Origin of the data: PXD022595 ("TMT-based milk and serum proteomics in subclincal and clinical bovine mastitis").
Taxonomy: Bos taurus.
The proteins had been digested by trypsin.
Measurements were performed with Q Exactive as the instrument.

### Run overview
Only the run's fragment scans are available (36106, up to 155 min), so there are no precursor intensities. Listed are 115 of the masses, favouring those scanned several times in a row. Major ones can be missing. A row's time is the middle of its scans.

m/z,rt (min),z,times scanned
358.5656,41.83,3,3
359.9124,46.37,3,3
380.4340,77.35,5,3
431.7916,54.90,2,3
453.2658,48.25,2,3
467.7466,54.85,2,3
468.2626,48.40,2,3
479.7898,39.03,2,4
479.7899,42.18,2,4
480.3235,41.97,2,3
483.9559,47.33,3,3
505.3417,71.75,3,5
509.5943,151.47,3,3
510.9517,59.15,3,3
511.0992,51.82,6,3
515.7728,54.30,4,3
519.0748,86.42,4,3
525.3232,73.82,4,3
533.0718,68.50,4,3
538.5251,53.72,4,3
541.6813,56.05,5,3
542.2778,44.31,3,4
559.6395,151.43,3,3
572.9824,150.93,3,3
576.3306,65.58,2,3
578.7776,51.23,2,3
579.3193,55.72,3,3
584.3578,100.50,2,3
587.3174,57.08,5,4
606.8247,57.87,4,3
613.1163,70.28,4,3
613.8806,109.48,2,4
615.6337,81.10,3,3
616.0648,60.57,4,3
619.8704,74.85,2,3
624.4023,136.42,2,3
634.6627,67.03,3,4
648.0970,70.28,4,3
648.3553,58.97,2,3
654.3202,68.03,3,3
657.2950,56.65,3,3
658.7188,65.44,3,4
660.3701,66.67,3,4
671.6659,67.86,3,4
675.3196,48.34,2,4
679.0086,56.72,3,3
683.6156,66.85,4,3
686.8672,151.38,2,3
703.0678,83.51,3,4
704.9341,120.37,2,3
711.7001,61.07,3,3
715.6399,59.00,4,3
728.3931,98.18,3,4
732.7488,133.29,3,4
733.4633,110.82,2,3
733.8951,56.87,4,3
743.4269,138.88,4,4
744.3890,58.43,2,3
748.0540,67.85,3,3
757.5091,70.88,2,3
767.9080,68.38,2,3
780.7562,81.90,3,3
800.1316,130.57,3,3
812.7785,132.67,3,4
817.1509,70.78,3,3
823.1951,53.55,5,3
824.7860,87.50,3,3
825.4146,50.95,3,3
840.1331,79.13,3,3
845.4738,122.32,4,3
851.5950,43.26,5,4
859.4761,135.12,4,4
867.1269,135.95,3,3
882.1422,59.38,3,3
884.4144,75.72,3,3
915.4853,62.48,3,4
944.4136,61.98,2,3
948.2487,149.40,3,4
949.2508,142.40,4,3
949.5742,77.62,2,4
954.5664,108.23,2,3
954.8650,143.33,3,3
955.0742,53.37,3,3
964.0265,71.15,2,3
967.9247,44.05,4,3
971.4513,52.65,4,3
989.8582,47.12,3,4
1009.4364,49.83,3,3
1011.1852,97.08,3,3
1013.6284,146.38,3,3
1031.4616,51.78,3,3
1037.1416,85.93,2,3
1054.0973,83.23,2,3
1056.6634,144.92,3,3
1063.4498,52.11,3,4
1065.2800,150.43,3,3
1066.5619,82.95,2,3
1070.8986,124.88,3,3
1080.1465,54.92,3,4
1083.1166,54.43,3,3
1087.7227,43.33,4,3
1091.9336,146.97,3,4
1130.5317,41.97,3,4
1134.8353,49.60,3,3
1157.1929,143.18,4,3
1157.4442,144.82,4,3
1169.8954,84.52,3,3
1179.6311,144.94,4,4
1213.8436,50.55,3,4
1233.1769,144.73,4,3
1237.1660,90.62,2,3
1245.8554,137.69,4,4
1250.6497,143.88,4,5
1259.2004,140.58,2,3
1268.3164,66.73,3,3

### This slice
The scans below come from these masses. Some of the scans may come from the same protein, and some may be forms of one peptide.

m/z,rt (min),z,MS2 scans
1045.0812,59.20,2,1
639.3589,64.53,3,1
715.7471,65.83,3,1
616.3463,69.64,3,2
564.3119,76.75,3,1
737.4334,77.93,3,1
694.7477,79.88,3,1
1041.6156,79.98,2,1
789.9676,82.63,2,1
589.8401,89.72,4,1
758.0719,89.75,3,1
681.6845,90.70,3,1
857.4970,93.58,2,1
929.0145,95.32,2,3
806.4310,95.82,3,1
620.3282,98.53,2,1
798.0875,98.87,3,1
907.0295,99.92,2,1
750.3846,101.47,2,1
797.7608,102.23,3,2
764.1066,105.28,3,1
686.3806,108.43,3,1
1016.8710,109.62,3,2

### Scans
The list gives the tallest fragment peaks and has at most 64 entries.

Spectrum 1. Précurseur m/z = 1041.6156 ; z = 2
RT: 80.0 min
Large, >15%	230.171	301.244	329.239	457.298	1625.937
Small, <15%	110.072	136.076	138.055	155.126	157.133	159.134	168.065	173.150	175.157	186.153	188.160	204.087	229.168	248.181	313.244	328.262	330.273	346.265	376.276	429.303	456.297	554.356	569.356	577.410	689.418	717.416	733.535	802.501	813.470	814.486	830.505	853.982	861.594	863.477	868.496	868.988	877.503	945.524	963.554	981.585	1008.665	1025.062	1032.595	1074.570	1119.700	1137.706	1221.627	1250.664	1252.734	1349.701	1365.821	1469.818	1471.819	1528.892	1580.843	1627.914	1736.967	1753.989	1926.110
Fragment ions:
m/z 376.276: y1 +K[TMT6plex]
m/z 733.535: y2 +K[TMT6plex]
m/z 861.594: y3 +Q
m/z 1008.665: y4 +F
m/z 1137.706: y5 +E
m/z 569.356: y5^2
m/z 1252.734: y6 +D
m/z 1365.821: y7 +L
m/z 1528.892: y8 +Y
m/z 1625.937: y9 +P
m/z 813.470: y9^2
m/z 1753.989: y10 +Q
m/z 877.503: y10^2
m/z 329.239: b1 +[TMT6plex]-V
m/z 457.298: b2 +Q
m/z 554.356: b3 +P
m/z 717.416: b4 +Y
m/z 830.505: b5 +L
m/z 945.524: b6 +D
m/z 1074.570: b7 +E
m/z 1221.627: b8 +F
m/z 1349.701: b9 +Q
m/z 853.982: b10^2 +K[TMT6plex]
m/z 1119.700: y5-H2O
m/z 1736.967: y10-NH3
m/z 868.496: y10-H2O^2
m/z 868.988: y10-NH3^2
m/z 301.244: a1
m/z 429.303: a2
m/z 689.418: a4
m/z 802.501: a5
m/z 136.076: Imm-Y
m/z 230.171: whole tag
Ranking: {"[TMT6plex]-VQPYLDEFQK[TMT6plex]K[TMT6plex]": "99%"}
Source protein: Apolipoprotein A-I (APOA1, P15497)

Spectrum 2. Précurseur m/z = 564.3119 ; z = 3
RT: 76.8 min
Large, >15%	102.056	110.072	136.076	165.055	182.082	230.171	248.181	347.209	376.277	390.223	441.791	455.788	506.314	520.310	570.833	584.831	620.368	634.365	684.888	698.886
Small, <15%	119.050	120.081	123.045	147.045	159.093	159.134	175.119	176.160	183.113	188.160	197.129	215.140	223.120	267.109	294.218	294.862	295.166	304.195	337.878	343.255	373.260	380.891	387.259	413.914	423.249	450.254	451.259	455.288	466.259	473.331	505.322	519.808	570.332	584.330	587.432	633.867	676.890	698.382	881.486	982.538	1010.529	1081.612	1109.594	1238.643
Fragment ions:
m/z 182.082: y1 +Y
m/z 295.166: y2 +I
m/z 587.432: b1 +[TMT6plex]-K[TMT6plex]
m/z 294.218: b1^2
m/z 387.259: b2^2 +W
m/z 455.788: b3^2 +H
m/z 520.310: b4^2 +E
m/z 584.831: b5^2 +E
m/z 634.365: b6^2 +V
m/z 698.886: b7^2 +E
m/z 267.109: int(HE)
m/z 102.056: Imm-E
m/z 110.072: Imm-H
m/z 136.076: Imm-Y
m/z 159.093: Imm-W
m/z 230.171: whole tag
Ranking: {"[TMT6plex]-K[TMT6plex]WHEEVEIY": "99%"}
Source protein: Apolipoprotein A-I (APOA1, P15497)

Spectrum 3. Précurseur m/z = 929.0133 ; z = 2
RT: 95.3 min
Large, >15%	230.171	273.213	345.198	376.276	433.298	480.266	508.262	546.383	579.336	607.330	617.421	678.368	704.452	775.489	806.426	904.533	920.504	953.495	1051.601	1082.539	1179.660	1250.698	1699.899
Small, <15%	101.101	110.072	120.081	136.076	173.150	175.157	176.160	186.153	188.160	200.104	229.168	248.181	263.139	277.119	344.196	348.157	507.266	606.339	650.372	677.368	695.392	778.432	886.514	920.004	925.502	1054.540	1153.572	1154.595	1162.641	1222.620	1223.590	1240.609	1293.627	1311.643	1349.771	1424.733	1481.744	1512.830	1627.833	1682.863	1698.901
Fragment ions:
m/z 376.276: y1 +K[TMT6plex]
m/z 433.298: y2 +G
m/z 546.383: y3 +L
m/z 617.421: y4 +A
m/z 704.452: y5 +S
m/z 775.489: y6 +A
m/z 904.533: y7 +E
m/z 1051.601: y8 +F
m/z 1179.660: y9 +Q
m/z 1250.698: y10 +A
m/z 1349.771: y11 +V
m/z 1512.830: y12 +Y
m/z 345.198: b1 +[TMT6plex]-D
m/z 508.262: b2 +Y
m/z 607.330: b3 +V
m/z 678.368: b4 +A
m/z 806.426: b5 +Q
m/z 953.495: b6 +F
m/z 1082.539: b7 +E
m/z 1153.572: b8 +A
m/z 1240.609: b9 +S
m/z 1311.643: b10 +A
m/z 1424.733: b11 +L
m/z 1481.744: b12 +G
m/z 886.514: y7-H2O
m/z 1162.641: y9-NH3
m/z 1223.590: b9-NH3
m/z 1293.627: b10-H2O
m/z 480.266: a2
m/z 579.336: a3
m/z 650.372: a4
m/z 778.432: a5
m/z 925.502: a6
m/z 1054.540: a7
m/z 920.004: parent-H2O^2
m/z 920.504: parent-NH3^2
m/z 200.104: int(AQ)
m/z 263.139: int(YV)
m/z 277.119: int(FE)
m/z 348.157: int(FEA)
m/z 120.081: Imm-F
m/z 136.076: Imm-Y
m/z 230.171: whole tag
Ranking: {"[TMT6plex]-DYVAQFEASALGK[TMT6plex]": "99%"}
Source protein: Apolipoprotein A-I (APOA1, P15497)

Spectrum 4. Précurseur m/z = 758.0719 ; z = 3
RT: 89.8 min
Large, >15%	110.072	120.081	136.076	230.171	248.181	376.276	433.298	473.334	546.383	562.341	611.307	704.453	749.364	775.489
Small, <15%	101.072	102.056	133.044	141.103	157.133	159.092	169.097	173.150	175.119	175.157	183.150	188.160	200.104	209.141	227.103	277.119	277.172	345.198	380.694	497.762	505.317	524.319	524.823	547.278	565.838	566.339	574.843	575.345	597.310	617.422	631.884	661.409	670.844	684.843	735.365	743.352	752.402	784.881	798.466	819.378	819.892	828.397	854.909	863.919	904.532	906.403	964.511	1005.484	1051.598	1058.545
Compared with scan 3, the neutral mass is about 415.18 Da heavier. The peaks in common include scan 3's y1, y2, y3, y4, y5, y6, y7 and y8.
Fragment ions:
m/z 376.276: y1 +K[TMT6plex]
m/z 433.298: y2 +G
m/z 546.383: y3 +L
m/z 617.422: y4 +A
m/z 704.453: y5 +S
m/z 775.489: y6 +A
m/z 904.532: y7 +E
m/z 1051.598: y8 +F
m/z 964.511: y16^2
m/z 345.198: b1 +[TMT6plex]-D
m/z 380.694: b5^2
m/z 547.278: b8^2 +YVA
m/z 611.307: b9^2 +Q
m/z 684.843: b10^2 +F
m/z 749.364: b11^2 +E
m/z 784.881: b12^2 +A
m/z 828.397: b13^2 +S
m/z 863.919: b14^2 +A
m/z 743.352: b5-NH3
m/z 1005.484: b7-NH3
m/z 819.892: b13-NH3^2
m/z 854.909: b14-H2O^2
m/z 752.402: parent-NH3^3
m/z 200.104: int(AQ)
m/z 277.119: int(FE)
m/z 101.072: Imm-Q
m/z 102.056: Imm-E
m/z 120.081: Imm-F
m/z 136.076: Imm-Y
m/z 230.171: whole tag
Ranking: {"[TMT6plex]-DSGRDYVAQFEASALGK[TMT6plex]": "99%"}
Source protein: Apolipoprotein A-I (APOA1, P15497)

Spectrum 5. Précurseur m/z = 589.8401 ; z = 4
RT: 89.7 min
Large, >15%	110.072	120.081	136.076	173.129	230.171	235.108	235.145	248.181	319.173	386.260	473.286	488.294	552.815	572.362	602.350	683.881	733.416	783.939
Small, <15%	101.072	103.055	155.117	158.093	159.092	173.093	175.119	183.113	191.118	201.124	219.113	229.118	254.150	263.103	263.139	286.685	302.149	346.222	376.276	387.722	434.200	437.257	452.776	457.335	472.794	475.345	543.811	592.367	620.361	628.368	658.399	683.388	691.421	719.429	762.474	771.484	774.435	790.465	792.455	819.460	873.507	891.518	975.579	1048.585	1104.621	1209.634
Fragment ions:
m/z 175.119: y1 +R
m/z 319.173: y3 +SG
m/z 434.200: y4 +D
m/z 452.776: y6^2 +IK[TMT6plex]
m/z 975.579: y7 +A
m/z 488.294: y7^2
m/z 1104.621: y8 +E
m/z 552.815: y8^2
m/z 602.350: y9^2 +V
m/z 683.881: y10^2 +Y
m/z 733.416: y11^2 +V
m/z 783.939: y12^2 +T
m/z 819.460: y13^2 +A
m/z 457.335: b2 +VK[TMT6plex]
m/z 572.362: b3 +D
m/z 286.685: b3^2
m/z 719.429: b4 +F
m/z 790.465: b5 +A
m/z 891.518: b6 +T
m/z 158.093: y1-NH3
m/z 302.149: y3-NH3
m/z 774.435: y5-NH3
m/z 387.722: y5-NH3^2
m/z 543.811: y8-H2O^2
m/z 873.507: b6-H2O
m/z 437.257: b6-H2O^2
m/z 762.474: a5
m/z 173.093: int(AT)
m/z 173.129: int(TV-CO)
m/z 183.113: int(TV-H2O)
m/z 191.118: int(FA-CO)
m/z 201.124: int(TV)
m/z 219.113: int(FA)
m/z 229.118: int(VE)
m/z 235.108: int(DF-CO)
m/z 235.145: int(VY-CO)
m/z 263.103: int(DF)
m/z 263.139: int(VY)
m/z 620.361: int(K[TMT6plex]DF)
m/z 120.081: Imm-F
m/z 136.076: Imm-Y
m/z 230.171: whole tag
Ranking: {"VK[TMT6plex]DFATVYVEAIK[TMT6plex]DSGR": "99%"}
Source protein: Apolipoprotein A-I (APOA1, P15497)

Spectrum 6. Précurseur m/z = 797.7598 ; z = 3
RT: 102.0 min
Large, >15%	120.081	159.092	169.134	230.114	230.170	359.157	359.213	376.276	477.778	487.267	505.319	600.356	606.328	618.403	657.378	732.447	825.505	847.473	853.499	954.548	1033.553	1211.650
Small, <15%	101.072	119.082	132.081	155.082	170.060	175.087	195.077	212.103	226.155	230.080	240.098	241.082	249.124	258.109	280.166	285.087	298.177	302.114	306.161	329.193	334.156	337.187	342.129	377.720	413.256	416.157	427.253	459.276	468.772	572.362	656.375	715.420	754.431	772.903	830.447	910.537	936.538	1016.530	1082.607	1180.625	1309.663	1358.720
Fragment ions:
m/z 376.276: y1 +K[TMT6plex]
m/z 505.319: y2 +E
m/z 618.403: y3 +L
m/z 732.447: y4 +N
m/z 847.473: y5 +D
m/z 1033.553: y6 +W
m/z 1180.625: y7 +F
m/z 1309.663: y8 +E
m/z 359.213: b1 +[TMT6plex]-E
m/z 600.356: b3 +QL
m/z 657.378: b4 +G
m/z 754.431: b5 +P
m/z 853.499: b6 +V
m/z 954.548: b7 +T
m/z 1082.607: b8 +Q
m/z 1211.650: b9 +E
m/z 1358.720: b10 +F
m/z 715.420: y4-NH3
m/z 830.447: y5-NH3
m/z 1016.530: y6-NH3
m/z 936.538: b7-H2O
m/z 459.276: a2
m/z 572.362: a3
m/z 825.505: a6
m/z 155.082: int(GP)
m/z 212.103: int(TQ-H2O)
m/z 230.080: int(DN)
m/z 230.114: int(TQ)
m/z 240.098: int(QE-H2O)
m/z 258.109: int(QE)
m/z 280.166: int(PVT-H2O)
m/z 298.177: int(PVT)
m/z 302.114: int(WD)
m/z 306.161: int(FW-CO)
m/z 334.156: int(FW)
m/z 359.157: int(TQE)
m/z 416.157: int(WDN)
m/z 101.072: Imm-Q
m/z 120.081: Imm-F
m/z 159.092: Imm-W
m/z 230.170: whole tag
Ranking: {"[TMT6plex]-EQLGPVTQEFWDNLEK[TMT6plex]": "99%"}
Source protein: Apolipoprotein A-I (APOA1, P15497)

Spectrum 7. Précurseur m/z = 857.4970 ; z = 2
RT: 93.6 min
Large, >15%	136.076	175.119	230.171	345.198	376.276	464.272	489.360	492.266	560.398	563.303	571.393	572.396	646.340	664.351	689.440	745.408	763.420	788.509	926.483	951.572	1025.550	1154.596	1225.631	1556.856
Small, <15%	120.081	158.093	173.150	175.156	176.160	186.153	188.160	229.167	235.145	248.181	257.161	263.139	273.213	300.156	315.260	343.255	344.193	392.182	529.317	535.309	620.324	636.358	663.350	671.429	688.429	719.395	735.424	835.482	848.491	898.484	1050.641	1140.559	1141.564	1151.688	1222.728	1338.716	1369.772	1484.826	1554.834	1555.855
Fragment ions:
m/z 376.276: y1 +K[TMT6plex]
m/z 489.360: y2 +I
m/z 560.398: y3 +A
m/z 689.440: y4 +E
m/z 788.509: y5 +V
m/z 951.572: y6 +Y
m/z 1050.641: y7 +V
m/z 1151.688: y8 +T
m/z 1222.728: y9 +A
m/z 345.198: b1 +[TMT6plex]-D
m/z 492.266: b2 +F
m/z 563.303: b3 +A
m/z 664.351: b4 +T
m/z 763.420: b5 +V
m/z 926.483: b6 +Y
m/z 1025.550: b7 +V
m/z 1154.596: b8 +E
m/z 1225.631: b9 +A
m/z 1338.716: b10 +I
m/z 671.429: y4-H2O
m/z 646.340: b4-H2O
m/z 745.408: b5-H2O
m/z 464.272: a2
m/z 535.309: a3
m/z 636.358: a4
m/z 735.424: a5
m/z 898.484: a6
m/z 848.491: parent-H2O^2
m/z 235.145: int(VY-CO)
m/z 263.139: int(VY)
m/z 300.156: int(VEA)
m/z 392.182: int(YVE)
m/z 120.081: Imm-F
m/z 136.076: Imm-Y
m/z 230.171: whole tag
Ranking: {"[TMT6plex]-DFATVYVEAIK[TMT6plex]": "99%"}
Source protein: Apolipoprotein A-I (APOA1, P15497)

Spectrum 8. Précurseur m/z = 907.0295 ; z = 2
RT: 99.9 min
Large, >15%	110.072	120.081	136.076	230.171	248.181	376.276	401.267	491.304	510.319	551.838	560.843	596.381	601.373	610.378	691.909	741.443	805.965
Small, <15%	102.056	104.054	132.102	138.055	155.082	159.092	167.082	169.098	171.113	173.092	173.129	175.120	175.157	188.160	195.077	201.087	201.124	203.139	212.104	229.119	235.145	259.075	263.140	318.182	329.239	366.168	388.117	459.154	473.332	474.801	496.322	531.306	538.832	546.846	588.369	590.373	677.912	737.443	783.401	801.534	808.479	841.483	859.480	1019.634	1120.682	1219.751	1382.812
Fragment ions:
m/z 132.102: y1 +I
m/z 203.139: y2 +A
m/z 329.239: b1 +[TMT6plex]-V
m/z 1019.634: b5
m/z 1120.682: b6 +T
m/z 560.843: b6^2
m/z 1219.751: b7 +V
m/z 610.378: b7^2
m/z 1382.812: b8 +Y
m/z 691.909: b8^2
m/z 741.443: b9^2 +V
m/z 805.965: b10^2 +E
m/z 841.483: b11^2 +A
m/z 551.838: b6-H2O^2
m/z 601.373: b7-H2O^2
m/z 102.056: Imm-E
m/z 120.081: Imm-F
m/z 136.076: Imm-Y
m/z 230.171: whole tag
Ranking: {"[TMT6plex]-VK[TMT6plex]DFATVYVEAI": "99%"}
Source protein: Apolipoprotein A-I (APOA1, P15497)

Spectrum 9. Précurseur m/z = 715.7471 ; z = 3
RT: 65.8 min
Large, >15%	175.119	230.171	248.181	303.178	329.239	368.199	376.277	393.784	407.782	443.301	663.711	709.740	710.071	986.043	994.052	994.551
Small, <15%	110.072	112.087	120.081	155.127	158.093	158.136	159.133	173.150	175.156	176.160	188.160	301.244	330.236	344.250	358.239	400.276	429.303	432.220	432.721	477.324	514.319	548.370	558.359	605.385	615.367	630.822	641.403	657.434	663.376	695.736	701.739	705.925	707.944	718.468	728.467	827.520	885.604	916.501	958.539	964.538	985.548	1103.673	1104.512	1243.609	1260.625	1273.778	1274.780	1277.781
Fragment ions:
m/z 175.119: y1 +R
m/z 303.178: y3 +GA
m/z 432.220: y4 +E
m/z 368.199: y6^2 +FR
m/z 432.721: y7^2 +E
m/z 1260.625: y11
m/z 630.822: y11^2
m/z 407.782: b3^2 +[TMT6plex]-QK[TMT6plex]V
m/z 443.301: b4^2 +A
m/z 548.370: b6^2 +PL
m/z 641.403: b8^2 +GE
m/z 705.925: b9^2 +E
m/z 158.093: y1-NH3
m/z 1243.609: y11-NH3
m/z 330.236: a1
m/z 709.740: parent-H2O^3
m/z 710.071: parent-NH3^3
m/z 112.087: Imm-R-NH3
m/z 120.081: Imm-F
m/z 230.171: whole tag
Ranking: {"[TMT6plex]-QK[TMT6plex]VAPLGEEFREGAR": "99%"}
Source protein: Apolipoprotein A-I (APOA1, P15497)
Likely interfering peptide: [TMT6plex]-VANTVIQTK[TMT6plex] (2+, m/z 716.45): y1 376.277, b2 400.276, y2 477.324, b3 514.319, y3 605.385, b4 615.367, y4 718.468, b6 827.520

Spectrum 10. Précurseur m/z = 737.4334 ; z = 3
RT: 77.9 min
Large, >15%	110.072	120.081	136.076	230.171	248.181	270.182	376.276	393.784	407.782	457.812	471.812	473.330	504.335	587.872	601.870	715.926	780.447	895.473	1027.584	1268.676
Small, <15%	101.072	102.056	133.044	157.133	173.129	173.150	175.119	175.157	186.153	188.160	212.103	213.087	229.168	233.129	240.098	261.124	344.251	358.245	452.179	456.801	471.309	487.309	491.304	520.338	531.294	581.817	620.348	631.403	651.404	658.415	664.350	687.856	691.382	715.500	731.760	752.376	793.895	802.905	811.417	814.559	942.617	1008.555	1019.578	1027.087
Fragment ions:
m/z 376.276: y1 +K[TMT6plex]
m/z 504.335: y2 +Q
m/z 651.404: y3 +F
m/z 780.447: y4 +E
m/z 895.473: y5 +D
m/z 1008.555: y6 +L
m/z 1268.676: y8 +PY
m/z 358.245: b2^2 +[TMT6plex]-QK[TMT6plex]
m/z 814.559: b3 +V
m/z 407.782: b3^2
m/z 942.617: b4 +Q
m/z 471.812: b4^2
m/z 520.338: b5^2 +P
m/z 601.870: b6^2 +Y
m/z 658.415: b7^2 +L
m/z 715.926: b8^2 +D
m/z 487.309: y2-NH3
m/z 731.760: parent-NH3^3
m/z 233.129: int(PY-CO)
m/z 261.124: int(PY)
m/z 101.072: Imm-Q
m/z 102.056: Imm-E
m/z 120.081: Imm-F
m/z 136.076: Imm-Y
m/z 230.171: whole tag
Ranking: {"[TMT6plex]-QK[TMT6plex]VQPYLDEFQK[TMT6plex]": "99%"}
Source protein: Apolipoprotein A-I (APOA1, P15497)

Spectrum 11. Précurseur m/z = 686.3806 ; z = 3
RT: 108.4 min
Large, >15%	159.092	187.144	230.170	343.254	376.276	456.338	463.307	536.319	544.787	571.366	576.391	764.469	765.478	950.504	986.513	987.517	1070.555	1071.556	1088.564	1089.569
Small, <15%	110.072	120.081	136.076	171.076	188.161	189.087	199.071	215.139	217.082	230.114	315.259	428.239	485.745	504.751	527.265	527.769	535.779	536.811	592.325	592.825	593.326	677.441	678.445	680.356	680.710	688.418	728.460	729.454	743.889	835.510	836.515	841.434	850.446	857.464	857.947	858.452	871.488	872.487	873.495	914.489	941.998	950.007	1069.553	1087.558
Fragment ions: none made
Ranking: no confident match

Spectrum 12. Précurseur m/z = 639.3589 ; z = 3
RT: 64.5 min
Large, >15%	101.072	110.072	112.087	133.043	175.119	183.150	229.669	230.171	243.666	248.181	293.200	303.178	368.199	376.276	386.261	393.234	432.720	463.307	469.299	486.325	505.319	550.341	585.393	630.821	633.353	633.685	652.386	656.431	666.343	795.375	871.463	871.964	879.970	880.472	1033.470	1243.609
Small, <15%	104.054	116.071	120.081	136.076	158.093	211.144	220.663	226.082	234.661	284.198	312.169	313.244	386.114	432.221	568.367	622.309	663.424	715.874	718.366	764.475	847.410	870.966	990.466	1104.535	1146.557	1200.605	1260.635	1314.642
Compared with scan 9, this peptide measures about 229.16 Da lighter. Shared peaks include scan 9's y1, y3, y4, y6^2, y7^2, y11 and y11^2. Moved by the same mass, divided by the ion's charge: that scan's b3^2 to 293.200.
Fragment ions:
m/z 175.119: y1 +R
m/z 303.178: y3 +GA
m/z 432.221: y4 +E
m/z 368.199: y6^2 +FR
m/z 432.720: y7^2 +E
m/z 1260.635: y11
m/z 630.821: y11^2
m/z 666.343: y12^2 +A
m/z 715.874: y13^2 +V
m/z 486.325: b2 +QK[TMT6plex]
m/z 243.666: b2^2
m/z 585.393: b3 +V
m/z 293.200: b3^2
m/z 656.431: b4 +A
m/z 158.093: y1-NH3
m/z 718.366: y6-NH3
m/z 847.410: y7-NH3
m/z 1033.470: y9-NH3
m/z 1146.557: y10-NH3
m/z 1243.609: y11-NH3
m/z 622.309: y11-NH3^2
m/z 1314.642: y12-NH3
m/z 469.299: b2-NH3
m/z 234.661: b2-H2O^2
m/z 568.367: b3-NH3
m/z 284.198: b3-H2O^2
m/z 101.072: a1
m/z 633.353: parent-H2O^3
m/z 633.685: parent-NH3^3
m/z 183.150: int(PL-CO)
m/z 211.144: int(PL)
m/z 112.087: Imm-R-NH3
m/z 120.081: Imm-F
m/z 230.171: whole tag
Ranking: {"QK[TMT6plex]VAPLGEEFREGAR": "99%"}
Source protein: Apolipoprotein A-I (APOA1, P15497)

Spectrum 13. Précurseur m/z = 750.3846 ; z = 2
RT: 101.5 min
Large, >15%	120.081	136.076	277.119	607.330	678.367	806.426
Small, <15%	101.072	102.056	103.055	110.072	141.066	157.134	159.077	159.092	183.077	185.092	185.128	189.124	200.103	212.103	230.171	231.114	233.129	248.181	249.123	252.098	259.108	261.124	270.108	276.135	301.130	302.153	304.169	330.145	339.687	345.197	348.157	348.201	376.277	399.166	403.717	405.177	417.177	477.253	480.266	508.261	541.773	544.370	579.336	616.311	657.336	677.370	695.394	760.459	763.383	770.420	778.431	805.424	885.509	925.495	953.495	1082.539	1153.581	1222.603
Against scan 3, this peptide measures about 357.26 Da lighter. The peaks in common include scan 3's b1, b2, b3, b4, b5, b6, b7 and b8. Moved by the same mass: scan 3's y3 to 189.124 (y2 here).
Fragment ions:
m/z 189.124: y2 +LG
m/z 345.197: b1 +[TMT6plex]-D
m/z 508.261: b2 +Y
m/z 607.330: b3 +V
m/z 678.367: b4 +A
m/z 806.426: b5 +Q
m/z 953.495: b6 +F
m/z 1082.539: b7 +E
m/z 1153.581: b8 +A
m/z 1222.603: b9-H2O
m/z 480.266: a2
m/z 579.336: a3
m/z 778.431: a5
m/z 925.495: a6
m/z 141.066: int(AS-H2O)
m/z 157.134: int(AL-CO)
m/z 159.077: int(AS)
m/z 185.128: int(AL)
m/z 200.103: int(AQ)
m/z 249.123: int(FE-CO)
m/z 259.108: int(FE-H2O)
m/z 276.135: int(QF)
m/z 277.119: int(FE)
m/z 330.145: int(FEA-H2O)
m/z 348.157: int(FEA)
m/z 405.177: int(QFE)
m/z 101.072: Imm-Q
m/z 102.056: Imm-E
m/z 120.081: Imm-F
m/z 136.076: Imm-Y
m/z 230.171: whole tag
Ranking: {"[TMT6plex]-DYVAQFEASALG": "99%"}
Source protein: Apolipoprotein A-I (APOA1, P15497)

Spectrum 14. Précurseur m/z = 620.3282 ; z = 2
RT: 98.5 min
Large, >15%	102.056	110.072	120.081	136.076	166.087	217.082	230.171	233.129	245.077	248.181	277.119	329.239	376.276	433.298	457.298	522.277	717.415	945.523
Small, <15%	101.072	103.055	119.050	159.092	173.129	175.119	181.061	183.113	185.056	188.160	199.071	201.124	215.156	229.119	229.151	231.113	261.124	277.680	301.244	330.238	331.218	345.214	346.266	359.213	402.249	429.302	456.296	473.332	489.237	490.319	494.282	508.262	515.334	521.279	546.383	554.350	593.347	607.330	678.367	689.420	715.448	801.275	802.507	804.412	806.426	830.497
Compared with scan 1, the neutral mass is about 842.57 Da lighter. The peaks in common include that scan's b1, b2, b3, b4, b5 and b6. Shifted by that mass: scan 1's y4 to 166.087 (y1 here).
Fragment ions:
m/z 166.087: y1 +F
m/z 329.239: b1 +[TMT6plex]-V
m/z 457.298: b2 +Q
m/z 554.350: b3 +P
m/z 717.415: b4 +Y
m/z 830.497: b5 +L
m/z 945.523: b6 +D
m/z 277.119: y2-H2O
m/z 301.244: a1
m/z 429.302: a2
m/z 689.420: a4
m/z 802.507: a5
m/z 201.124: int(LD-CO)
m/z 217.082: int(DE-CO)
m/z 229.119: int(LD)
m/z 233.129: int(PY-CO)
m/z 245.077: int(DE)
m/z 261.124: int(PY)
m/z 489.237: int(PYLD)
m/z 101.072: Imm-Q
m/z 102.056: Imm-E
m/z 120.081: Imm-F
m/z 136.076: Imm-Y
m/z 230.171: whole tag
Ranking: {"[TMT6plex]-VQPYLDEF": "99%"}
Source protein: Apolipoprotein A-I (APOA1, P15497)

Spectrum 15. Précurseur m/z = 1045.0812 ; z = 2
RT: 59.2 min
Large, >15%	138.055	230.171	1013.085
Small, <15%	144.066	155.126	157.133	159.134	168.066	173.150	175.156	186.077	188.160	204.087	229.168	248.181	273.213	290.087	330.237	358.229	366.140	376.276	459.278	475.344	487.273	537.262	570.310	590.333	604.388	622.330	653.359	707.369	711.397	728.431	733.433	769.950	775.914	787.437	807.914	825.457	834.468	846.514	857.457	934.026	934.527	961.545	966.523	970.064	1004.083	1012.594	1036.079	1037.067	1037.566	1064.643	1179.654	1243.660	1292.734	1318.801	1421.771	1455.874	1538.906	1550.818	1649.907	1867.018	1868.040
Fragment ions:
m/z 376.276: y1 +K[TMT6plex]
m/z 475.344: y2 +V
m/z 604.388: y3 +E
m/z 733.433: y4 +E
m/z 846.514: y5 +L
m/z 961.545: y6 +D
m/z 1318.801: y7 +K[TMT6plex]
m/z 1455.874: y8 +H
m/z 728.431: y8^2
m/z 358.229: b1 +[TMT6plex]-Q
m/z 487.273: b2 +E
m/z 1243.660: b6
m/z 622.330: b6^2
m/z 807.914: b9^2 +LEE
m/z 857.457: b10^2 +V
m/z 1538.906: y9-CH4SO
m/z 570.310: b3-CH4SO
m/z 707.369: b4-CH4SO
m/z 1179.654: b6-CH4SO
m/z 1292.734: b7-CH4SO
m/z 1550.818: b9-CH4SO
m/z 330.237: a1
m/z 459.278: a2
m/z 1013.085: parent-CH4SO^2
m/z 1036.079: parent-H2O^2
m/z 230.171: whole tag
Ranking: {"[TMT6plex]-QEM[Oxidation]HK[TMT6plex]DLEEVK[TMT6plex]": "99%"}
Source protein: Apolipoprotein A-I (APOA1, P15497)

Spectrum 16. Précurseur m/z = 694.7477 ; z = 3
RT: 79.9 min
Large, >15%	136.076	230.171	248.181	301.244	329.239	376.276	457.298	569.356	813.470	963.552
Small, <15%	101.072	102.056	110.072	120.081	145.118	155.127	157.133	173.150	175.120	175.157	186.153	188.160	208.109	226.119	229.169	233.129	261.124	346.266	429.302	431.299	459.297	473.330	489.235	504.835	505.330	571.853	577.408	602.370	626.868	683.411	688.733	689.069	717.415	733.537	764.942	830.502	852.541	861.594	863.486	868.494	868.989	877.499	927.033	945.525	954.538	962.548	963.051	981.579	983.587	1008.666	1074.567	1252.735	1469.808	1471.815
Same neutral mass as scan 1, at another charge and at about the same time. Shared peaks include scan 1's y1, y2, y3, y4, y5^2, y6, y9^2 and y10^2.
Fragment ions:
m/z 376.276: y1 +K[TMT6plex]
m/z 733.537: y2 +K[TMT6plex]
m/z 861.594: y3 +Q
m/z 431.299: y3^2
m/z 1008.666: y4 +F
m/z 504.835: y4^2
m/z 569.356: y5^2 +E
m/z 1252.735: y6 +D
m/z 626.868: y6^2
m/z 683.411: y7^2 +L
m/z 764.942: y8^2 +Y
m/z 813.470: y9^2 +P
m/z 877.499: y10^2 +Q
m/z 329.239: b1 +[TMT6plex]-V
m/z 457.298: b2 +Q
m/z 717.415: b4 +PY
m/z 830.502: b5 +L
m/z 945.525: b6 +D
m/z 1074.567: b7 +E
m/z 868.494: y10-H2O^2
m/z 868.989: y10-NH3^2
m/z 301.244: a1
m/z 429.302: a2
m/z 689.069: parent-NH3^3
m/z 226.119: int(QP)
m/z 233.129: int(PY-CO)
m/z 261.124: int(PY)
m/z 489.235: int(PYLD)
m/z 101.072: Imm-Q
m/z 102.056: Imm-E
m/z 120.081: Imm-F
m/z 136.076: Imm-Y
m/z 230.171: whole tag
Ranking: {"[TMT6plex]-VQPYLDEFQK[TMT6plex]K[TMT6plex]": "99%"}
Source protein: Apolipoprotein A-I (APOA1, P15497)

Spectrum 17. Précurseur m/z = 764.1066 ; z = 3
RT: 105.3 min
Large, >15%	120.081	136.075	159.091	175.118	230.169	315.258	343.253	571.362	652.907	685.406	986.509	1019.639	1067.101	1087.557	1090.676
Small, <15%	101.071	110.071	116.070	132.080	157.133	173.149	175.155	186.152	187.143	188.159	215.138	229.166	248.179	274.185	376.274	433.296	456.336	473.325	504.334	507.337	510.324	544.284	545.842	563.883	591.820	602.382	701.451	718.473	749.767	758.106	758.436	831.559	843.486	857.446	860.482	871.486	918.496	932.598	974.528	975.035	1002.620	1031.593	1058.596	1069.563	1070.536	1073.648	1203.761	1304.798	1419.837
Fragment ions:
m/z 175.118: y1 +R
m/z 274.185: y2 +V
m/z 718.473: y4 +SK[TMT6plex]
m/z 831.559: y5 +L
m/z 932.598: y6 +T
m/z 1019.639: y7 +S
m/z 510.324: y7^2
m/z 1090.676: y8 +A
m/z 545.842: y8^2
m/z 1203.761: y9 +L
m/z 602.382: y9^2
m/z 1304.798: y10 +T
m/z 652.907: y10^2
m/z 1419.837: y11 +D
m/z 860.482: y13^2 +NW
m/z 974.528: y15^2 +LD
m/z 343.253: b1 +[TMT6plex]-L
m/z 456.336: b2 +L
m/z 571.362: b3 +D
m/z 685.406: b4 +N
m/z 871.486: b5 +W
m/z 986.509: b6 +D
m/z 1087.557: b7 +T
m/z 1058.596: b15^2
m/z 701.451: y4-NH3
m/z 1002.620: y7-NH3
m/z 1073.648: y8-NH3
m/z 1070.536: b7-NH3
m/z 315.258: a1
m/z 843.486: a5
m/z 758.106: parent-H2O^3
m/z 758.436: parent-NH3^3
m/z 187.143: int(TL-CO)
m/z 215.138: int(TL)
m/z 159.091: Imm-W
m/z 230.169: whole tag
m/z 975.035: y15^2 isotope
Ranking: {"[TMT6plex]-LLDNWDTLASTLSK[TMT6plex]VR": "90%"}
Source protein: Apolipoprotein A-I (APOA1, P15497)

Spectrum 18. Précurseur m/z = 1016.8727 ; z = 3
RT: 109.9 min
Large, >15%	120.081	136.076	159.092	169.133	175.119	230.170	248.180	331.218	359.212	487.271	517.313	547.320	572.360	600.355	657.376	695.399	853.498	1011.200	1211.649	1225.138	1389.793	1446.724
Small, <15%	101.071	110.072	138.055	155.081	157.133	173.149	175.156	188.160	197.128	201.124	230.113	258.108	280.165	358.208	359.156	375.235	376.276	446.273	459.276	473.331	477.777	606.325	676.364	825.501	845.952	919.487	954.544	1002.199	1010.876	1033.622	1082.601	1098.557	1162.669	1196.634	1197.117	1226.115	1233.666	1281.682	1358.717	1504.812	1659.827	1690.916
Relative to scan 6, this peptide measures about 657.34 Da heavier. Recurring here: that scan's b1, b3, b4, b6, b7, b8, b9 and b10. Moved by the same mass: scan 6's y1 to 1033.622 (y7 here), y2 to 1162.669 (y8 here), y4 to 1389.793 (y10 here), y5 to 1504.812 (y11 here).
Fragment ions:
m/z 175.119: y1 +R
m/z 375.235: y3 +SL
m/z 446.273: y4 +A
m/z 547.320: y5 +T
m/z 676.364: y6 +E
m/z 1033.622: y7 +K[TMT6plex]
m/z 517.313: y7^2
m/z 1162.669: y8 +E
m/z 1389.793: y10 +NL
m/z 695.399: y10^2
m/z 1504.812: y11 +D
m/z 845.952: y12^2 +W
m/z 919.487: y13^2 +F
m/z 1098.557: y16^2 +TQE
m/z 1196.634: y18^2 +PV
m/z 1225.138: y19^2 +G
m/z 1281.682: y20^2 +L
m/z 359.212: b1 +[TMT6plex]-E
m/z 487.271: b2 +Q
m/z 600.355: b3 +L
m/z 657.376: b4 +G
m/z 853.498: b6 +PV
m/z 954.544: b7 +T
m/z 1082.601: b8 +Q
m/z 1211.649: b9 +E
m/z 1358.717: b10 +F
m/z 1659.827: b12 +WD
m/z 358.208: y3-NH3
m/z 331.218: a1
m/z 459.276: a2
m/z 572.360: a3
m/z 825.501: a6
m/z 1010.876: parent-H2O^3
m/z 1011.200: parent-NH3^3
m/z 155.081: int(GP)
m/z 169.133: int(PV-CO)
m/z 197.128: int(PV)
m/z 201.124: int(VT)
m/z 230.113: int(TQ)
m/z 258.108: int(QE)
m/z 359.156: int(TQE)
m/z 101.071: Imm-Q
m/z 120.081: Imm-F
m/z 159.092: Imm-W
m/z 230.170: whole tag
Ranking: {"[TMT6plex]-EQLGPVTQEFWDNLEK[TMT6plex]ETASLR": "99%"}
Source protein: Apolipoprotein A-I (APOA1, P15497)

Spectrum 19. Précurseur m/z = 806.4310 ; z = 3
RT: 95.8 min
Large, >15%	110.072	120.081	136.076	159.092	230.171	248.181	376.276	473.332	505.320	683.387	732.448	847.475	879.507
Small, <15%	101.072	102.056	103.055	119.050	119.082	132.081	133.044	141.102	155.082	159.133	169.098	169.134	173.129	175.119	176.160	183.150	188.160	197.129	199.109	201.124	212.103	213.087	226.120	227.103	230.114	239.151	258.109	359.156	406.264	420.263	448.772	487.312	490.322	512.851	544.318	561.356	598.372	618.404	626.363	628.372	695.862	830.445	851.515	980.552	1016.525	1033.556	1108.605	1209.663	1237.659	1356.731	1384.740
Against scan 6, the neutral mass is about 26.01 Da heavier. The peaks in common include that scan's y1, y2, y3, y4, y5 and y6. Moved by the same mass: that scan's b3 to 626.363 (b5 here), b4 to 683.387 (b6 here), b6 to 879.507 (b8 here), b7 to 980.552 (b9 here), b8 to 1108.605 (b10 here).
Fragment ions:
m/z 376.276: y1 +K[TMT6plex]
m/z 505.320: y2 +E
m/z 618.404: y3 +L
m/z 732.448: y4 +N
m/z 847.475: y5 +D
m/z 1033.556: y6 +W
m/z 626.363: b5
m/z 683.387: b6 +G
m/z 879.507: b8 +PV
m/z 980.552: b9 +T
m/z 1108.605: b10 +Q
m/z 1237.659: b11 +E
m/z 487.312: y2-H2O
m/z 830.445: y5-NH3
m/z 1016.525: y6-NH3
m/z 239.151: b2-NH3
m/z 598.372: a5
m/z 851.515: a8
m/z 1209.663: a11
m/z 359.156: int(TQE)
m/z 101.072: Imm-Q
m/z 102.056: Imm-E
m/z 120.081: Imm-F
m/z 159.092: Imm-W
m/z 230.171: whole tag
Ranking: {"VREQLGPVTQEFWDNLEK[TMT6plex]": "99%"}
Source protein: Apolipoprotein A-I (APOA1, P15497)

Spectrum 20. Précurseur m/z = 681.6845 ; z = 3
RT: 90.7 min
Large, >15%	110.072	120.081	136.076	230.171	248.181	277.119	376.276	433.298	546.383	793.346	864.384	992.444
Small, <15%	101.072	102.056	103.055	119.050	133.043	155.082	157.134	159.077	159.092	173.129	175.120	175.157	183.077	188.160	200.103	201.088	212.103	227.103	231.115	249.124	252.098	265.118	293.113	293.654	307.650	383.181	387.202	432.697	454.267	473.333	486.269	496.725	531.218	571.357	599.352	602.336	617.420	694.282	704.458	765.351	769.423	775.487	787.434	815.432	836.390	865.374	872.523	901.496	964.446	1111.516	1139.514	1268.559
Against scan 4, the neutral mass is about 229.16 Da lighter. The peaks in common include that scan's y1, y2, y3, y4, y5 and y6. Moved by the same mass, divided by the ion's charge: scan 4's b8^2 to 432.697, b9^2 to 496.725.
Fragment ions:
m/z 376.276: y1 +K[TMT6plex]
m/z 433.298: y2 +G
m/z 546.383: y3 +L
m/z 617.420: y4 +A
m/z 704.458: y5 +S
m/z 775.487: y6 +A
m/z 531.218: b5
m/z 694.282: b6 +Y
m/z 793.346: b7 +V
m/z 864.384: b8 +A
m/z 432.697: b8^2
m/z 992.444: b9 +Q
m/z 496.725: b9^2
m/z 1139.514: b10 +F
m/z 1268.559: b11 +E
m/z 765.351: a7
m/z 836.390: a8
m/z 964.446: a9
m/z 1111.516: a10
m/z 159.077: int(AS)
m/z 183.077: int(EA-H2O)
m/z 200.103: int(AQ)
m/z 201.088: int(EA)
m/z 249.124: int(FE-CO)
m/z 277.119: int(FE)
m/z 101.072: Imm-Q
m/z 102.056: Imm-E
m/z 120.081: Imm-F
m/z 136.076: Imm-Y
m/z 230.171: whole tag
Ranking: {"DSGRDYVAQFEASALGK[TMT6plex]": "99%"}
Source protein: Apolipoprotein A-I (APOA1, P15497)

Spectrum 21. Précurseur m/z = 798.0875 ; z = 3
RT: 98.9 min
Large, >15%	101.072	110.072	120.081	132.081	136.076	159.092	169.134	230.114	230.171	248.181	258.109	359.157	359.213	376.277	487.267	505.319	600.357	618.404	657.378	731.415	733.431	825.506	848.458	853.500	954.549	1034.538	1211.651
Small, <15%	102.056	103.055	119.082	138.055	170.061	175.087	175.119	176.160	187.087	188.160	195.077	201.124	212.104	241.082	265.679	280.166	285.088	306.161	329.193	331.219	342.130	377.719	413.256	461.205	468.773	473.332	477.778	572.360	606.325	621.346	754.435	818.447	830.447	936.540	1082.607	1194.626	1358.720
Relative to scan 6, this peptide measures about 0.98 Da heavier. The peaks in common include scan 6's b6, b7, b8, b9, b10, y1, y2 and y3. Moved by the same mass: scan 6's y4 to 733.431, y5 to 848.458, y6 to 1034.538.
Fragment ions:
m/z 376.277: y1 +K[TMT6plex]
m/z 505.319: y2 +E
m/z 618.404: y3 +L
m/z 733.431: y4 +N[Deamidated]
m/z 848.458: y5 +D
m/z 1034.538: y6 +W
m/z 359.213: b1 +[TMT6plex]-E
m/z 487.267: b2 +Q
m/z 600.357: b3 +L
m/z 657.378: b4 +G
m/z 754.435: b5 +P
m/z 853.500: b6 +V
m/z 954.549: b7 +T
m/z 1082.607: b8 +Q
m/z 1211.651: b9 +E
m/z 1358.720: b10 +F
m/z 830.447: y5-H2O
m/z 936.540: b7-H2O
m/z 1194.626: b9-NH3
m/z 331.219: a1
m/z 572.360: a3
m/z 825.506: a6
m/z 201.124: int(VT)
m/z 212.104: int(TQ-H2O)
m/z 230.114: int(TQ)
m/z 258.109: int(QE)
m/z 359.157: int(TQE)
m/z 101.072: Imm-Q
m/z 102.056: Imm-E
m/z 120.081: Imm-F
m/z 159.092: Imm-W
m/z 230.171: whole tag
Ranking: {"[TMT6plex]-EQLGPVTQEFWDN[Deamidated]LEK[TMT6plex]": "99%"}
Source protein: Apolipoprotein A-I (APOA1, P15497)

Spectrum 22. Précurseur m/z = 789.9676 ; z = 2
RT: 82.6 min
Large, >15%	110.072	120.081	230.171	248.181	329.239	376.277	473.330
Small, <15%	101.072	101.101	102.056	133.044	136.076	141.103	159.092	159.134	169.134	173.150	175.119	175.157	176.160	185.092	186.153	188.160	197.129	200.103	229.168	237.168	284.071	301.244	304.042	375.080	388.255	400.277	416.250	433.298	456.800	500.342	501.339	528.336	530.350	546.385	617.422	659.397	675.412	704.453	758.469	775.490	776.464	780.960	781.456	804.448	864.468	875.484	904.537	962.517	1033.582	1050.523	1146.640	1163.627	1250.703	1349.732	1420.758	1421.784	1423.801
Compared with scan 3, this peptide measures about 278.09 Da lighter. Recurring here: scan 3's y1, y2, y3, y4, y5, y6, y7 and y10. Shifted by that mass: scan 3's b3 to 329.239 (b1 here), b4 to 400.277 (b2 here), b5 to 528.336 (b3 here), b7 to 804.448 (b5 here), b8 to 875.484 (b6 here).
Fragment ions:
m/z 376.277: y1 +K[TMT6plex]
m/z 433.298: y2 +G
m/z 546.385: y3 +L
m/z 617.422: y4 +A
m/z 704.453: y5 +S
m/z 775.490: y6 +A
m/z 904.537: y7 +E
m/z 1250.703: y10 +AQF
m/z 329.239: b1 +[TMT6plex]-V
m/z 400.277: b2 +A
m/z 528.336: b3 +Q
m/z 804.448: b5 +FE
m/z 875.484: b6 +A
m/z 962.517: b7 +S
m/z 1146.640: b9 +AL
m/z 758.469: y6-NH3
m/z 1033.582: y8-H2O
m/z 301.244: a1
m/z 500.342: a3
m/z 780.960: parent-H2O^2
m/z 781.456: parent-NH3^2
m/z 101.072: Imm-Q
m/z 102.056: Imm-E
m/z 120.081: Imm-F
m/z 230.171: whole tag
Ranking: {"[TMT6plex]-VAQFEASALGK[TMT6plex]": "99%"}
Source protein: Apolipoprotein A-I (APOA1, P15497)

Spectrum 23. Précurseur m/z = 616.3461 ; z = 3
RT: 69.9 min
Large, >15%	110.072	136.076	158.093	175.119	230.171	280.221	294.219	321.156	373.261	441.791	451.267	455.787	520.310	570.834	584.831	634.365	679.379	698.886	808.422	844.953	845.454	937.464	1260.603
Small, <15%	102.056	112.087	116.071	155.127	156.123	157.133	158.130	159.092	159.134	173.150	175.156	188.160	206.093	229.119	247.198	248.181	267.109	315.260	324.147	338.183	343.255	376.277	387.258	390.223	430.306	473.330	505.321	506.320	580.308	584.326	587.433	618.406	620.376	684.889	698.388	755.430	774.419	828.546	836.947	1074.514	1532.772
Relative to scan 2, this peptide measures about 156.10 Da heavier. Shared peaks include scan 2's b1, b1^2, b2^2, b3^2, b4^2, b5^2, b6^2 and b7^2. Shifted by that mass: that scan's y1 to 338.183 (y2 here), y2 to 451.267 (y3 here).
Fragment ions:
m/z 175.119: y1 +R
m/z 338.183: y2 +Y
m/z 451.267: y3 +I
m/z 580.308: y4 +E
m/z 679.379: y5 +V
m/z 808.422: y6 +E
m/z 937.464: y7 +E
m/z 1074.514: y8 +H
m/z 1260.603: y9 +W
m/z 587.433: b1 +[TMT6plex]-K[TMT6plex]
m/z 294.219: b1^2
m/z 387.258: b2^2 +W
m/z 455.787: b3^2 +H
m/z 520.310: b4^2 +E
m/z 584.831: b5^2 +E
m/z 634.365: b6^2 +V
m/z 698.886: b7^2 +E
m/z 755.430: b8^2 +I
m/z 158.093: y1-NH3
m/z 321.156: y2-NH3
m/z 229.119: int(EV)
m/z 267.109: int(HE)
m/z 324.147: int(WH)
m/z 102.056: Imm-E
m/z 110.072: Imm-H
m/z 112.087: Imm-R-NH3
m/z 136.076: Imm-Y
m/z 159.092: Imm-W
m/z 230.171: whole tag
Ranking: {"[TMT6plex]-K[TMT6plex]WHEEVEIYR": "99%"}
Source protein: Apolipoprotein A-I (APOA1, P15497)

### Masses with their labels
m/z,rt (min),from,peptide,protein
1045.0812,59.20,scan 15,[TMT6plex]-QEM[Oxidation]HK[TMT6plex]DLEEVK[TMT6plex],APOA1
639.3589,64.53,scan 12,QK[TMT6plex]VAPLGEEFREGAR,APOA1
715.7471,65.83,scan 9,[TMT6plex]-QK[TMT6plex]VAPLGEEFREGAR,APOA1
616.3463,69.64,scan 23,[TMT6plex]-K[TMT6plex]WHEEVEIYR,APOA1
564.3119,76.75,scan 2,[TMT6plex]-K[TMT6plex]WHEEVEIY,APOA1
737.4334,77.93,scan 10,[TMT6plex]-QK[TMT6plex]VQPYLDEFQK[TMT6plex],APOA1
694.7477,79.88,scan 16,[TMT6plex]-VQPYLDEFQK[TMT6plex]K[TMT6plex],APOA1
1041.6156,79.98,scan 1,[TMT6plex]-VQPYLDEFQK[TMT6plex]K[TMT6plex],APOA1
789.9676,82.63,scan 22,[TMT6plex]-VAQFEASALGK[TMT6plex],APOA1
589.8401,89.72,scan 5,VK[TMT6plex]DFATVYVEAIK[TMT6plex]DSGR,APOA1
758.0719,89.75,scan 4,[TMT6plex]-DSGRDYVAQFEASALGK[TMT6plex],APOA1
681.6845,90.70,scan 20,DSGRDYVAQFEASALGK[TMT6plex],APOA1
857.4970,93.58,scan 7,[TMT6plex]-DFATVYVEAIK[TMT6plex],APOA1
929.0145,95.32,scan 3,[TMT6plex]-DYVAQFEASALGK[TMT6plex],APOA1
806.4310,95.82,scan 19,VREQLGPVTQEFWDNLEK[TMT6plex],APOA1
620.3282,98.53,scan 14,[TMT6plex]-VQPYLDEF,APOA1
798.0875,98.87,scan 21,[TMT6plex]-EQLGPVTQEFWDN[Deamidated]LEK[TMT6plex],APOA1
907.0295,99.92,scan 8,[TMT6plex]-VK[TMT6plex]DFATVYVEAI,APOA1
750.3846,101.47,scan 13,[TMT6plex]-DYVAQFEASALG,APOA1
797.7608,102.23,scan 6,[TMT6plex]-EQLGPVTQEFWDNLEK[TMT6plex],APOA1
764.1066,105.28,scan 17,[TMT6plex]-LLDNWDTLASTLSK[TMT6plex]VR,APOA1
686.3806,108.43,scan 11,unknown,-
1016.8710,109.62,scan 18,[TMT6plex]-EQLGPVTQEFWDNLEK[TMT6plex]ETASLR,APOA1

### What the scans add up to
- Scans 1, 2, 3, 4, 5, 6, 7, 8, 9, 10, 12, 13, 14, 15, 16, 17, 18, 19, 20, 21, 22 and 23: 18 peptides of Apolipoprotein A-I (APOA1, P15497). These scans cover residues 34-63 and 69-154 of its 265 residues.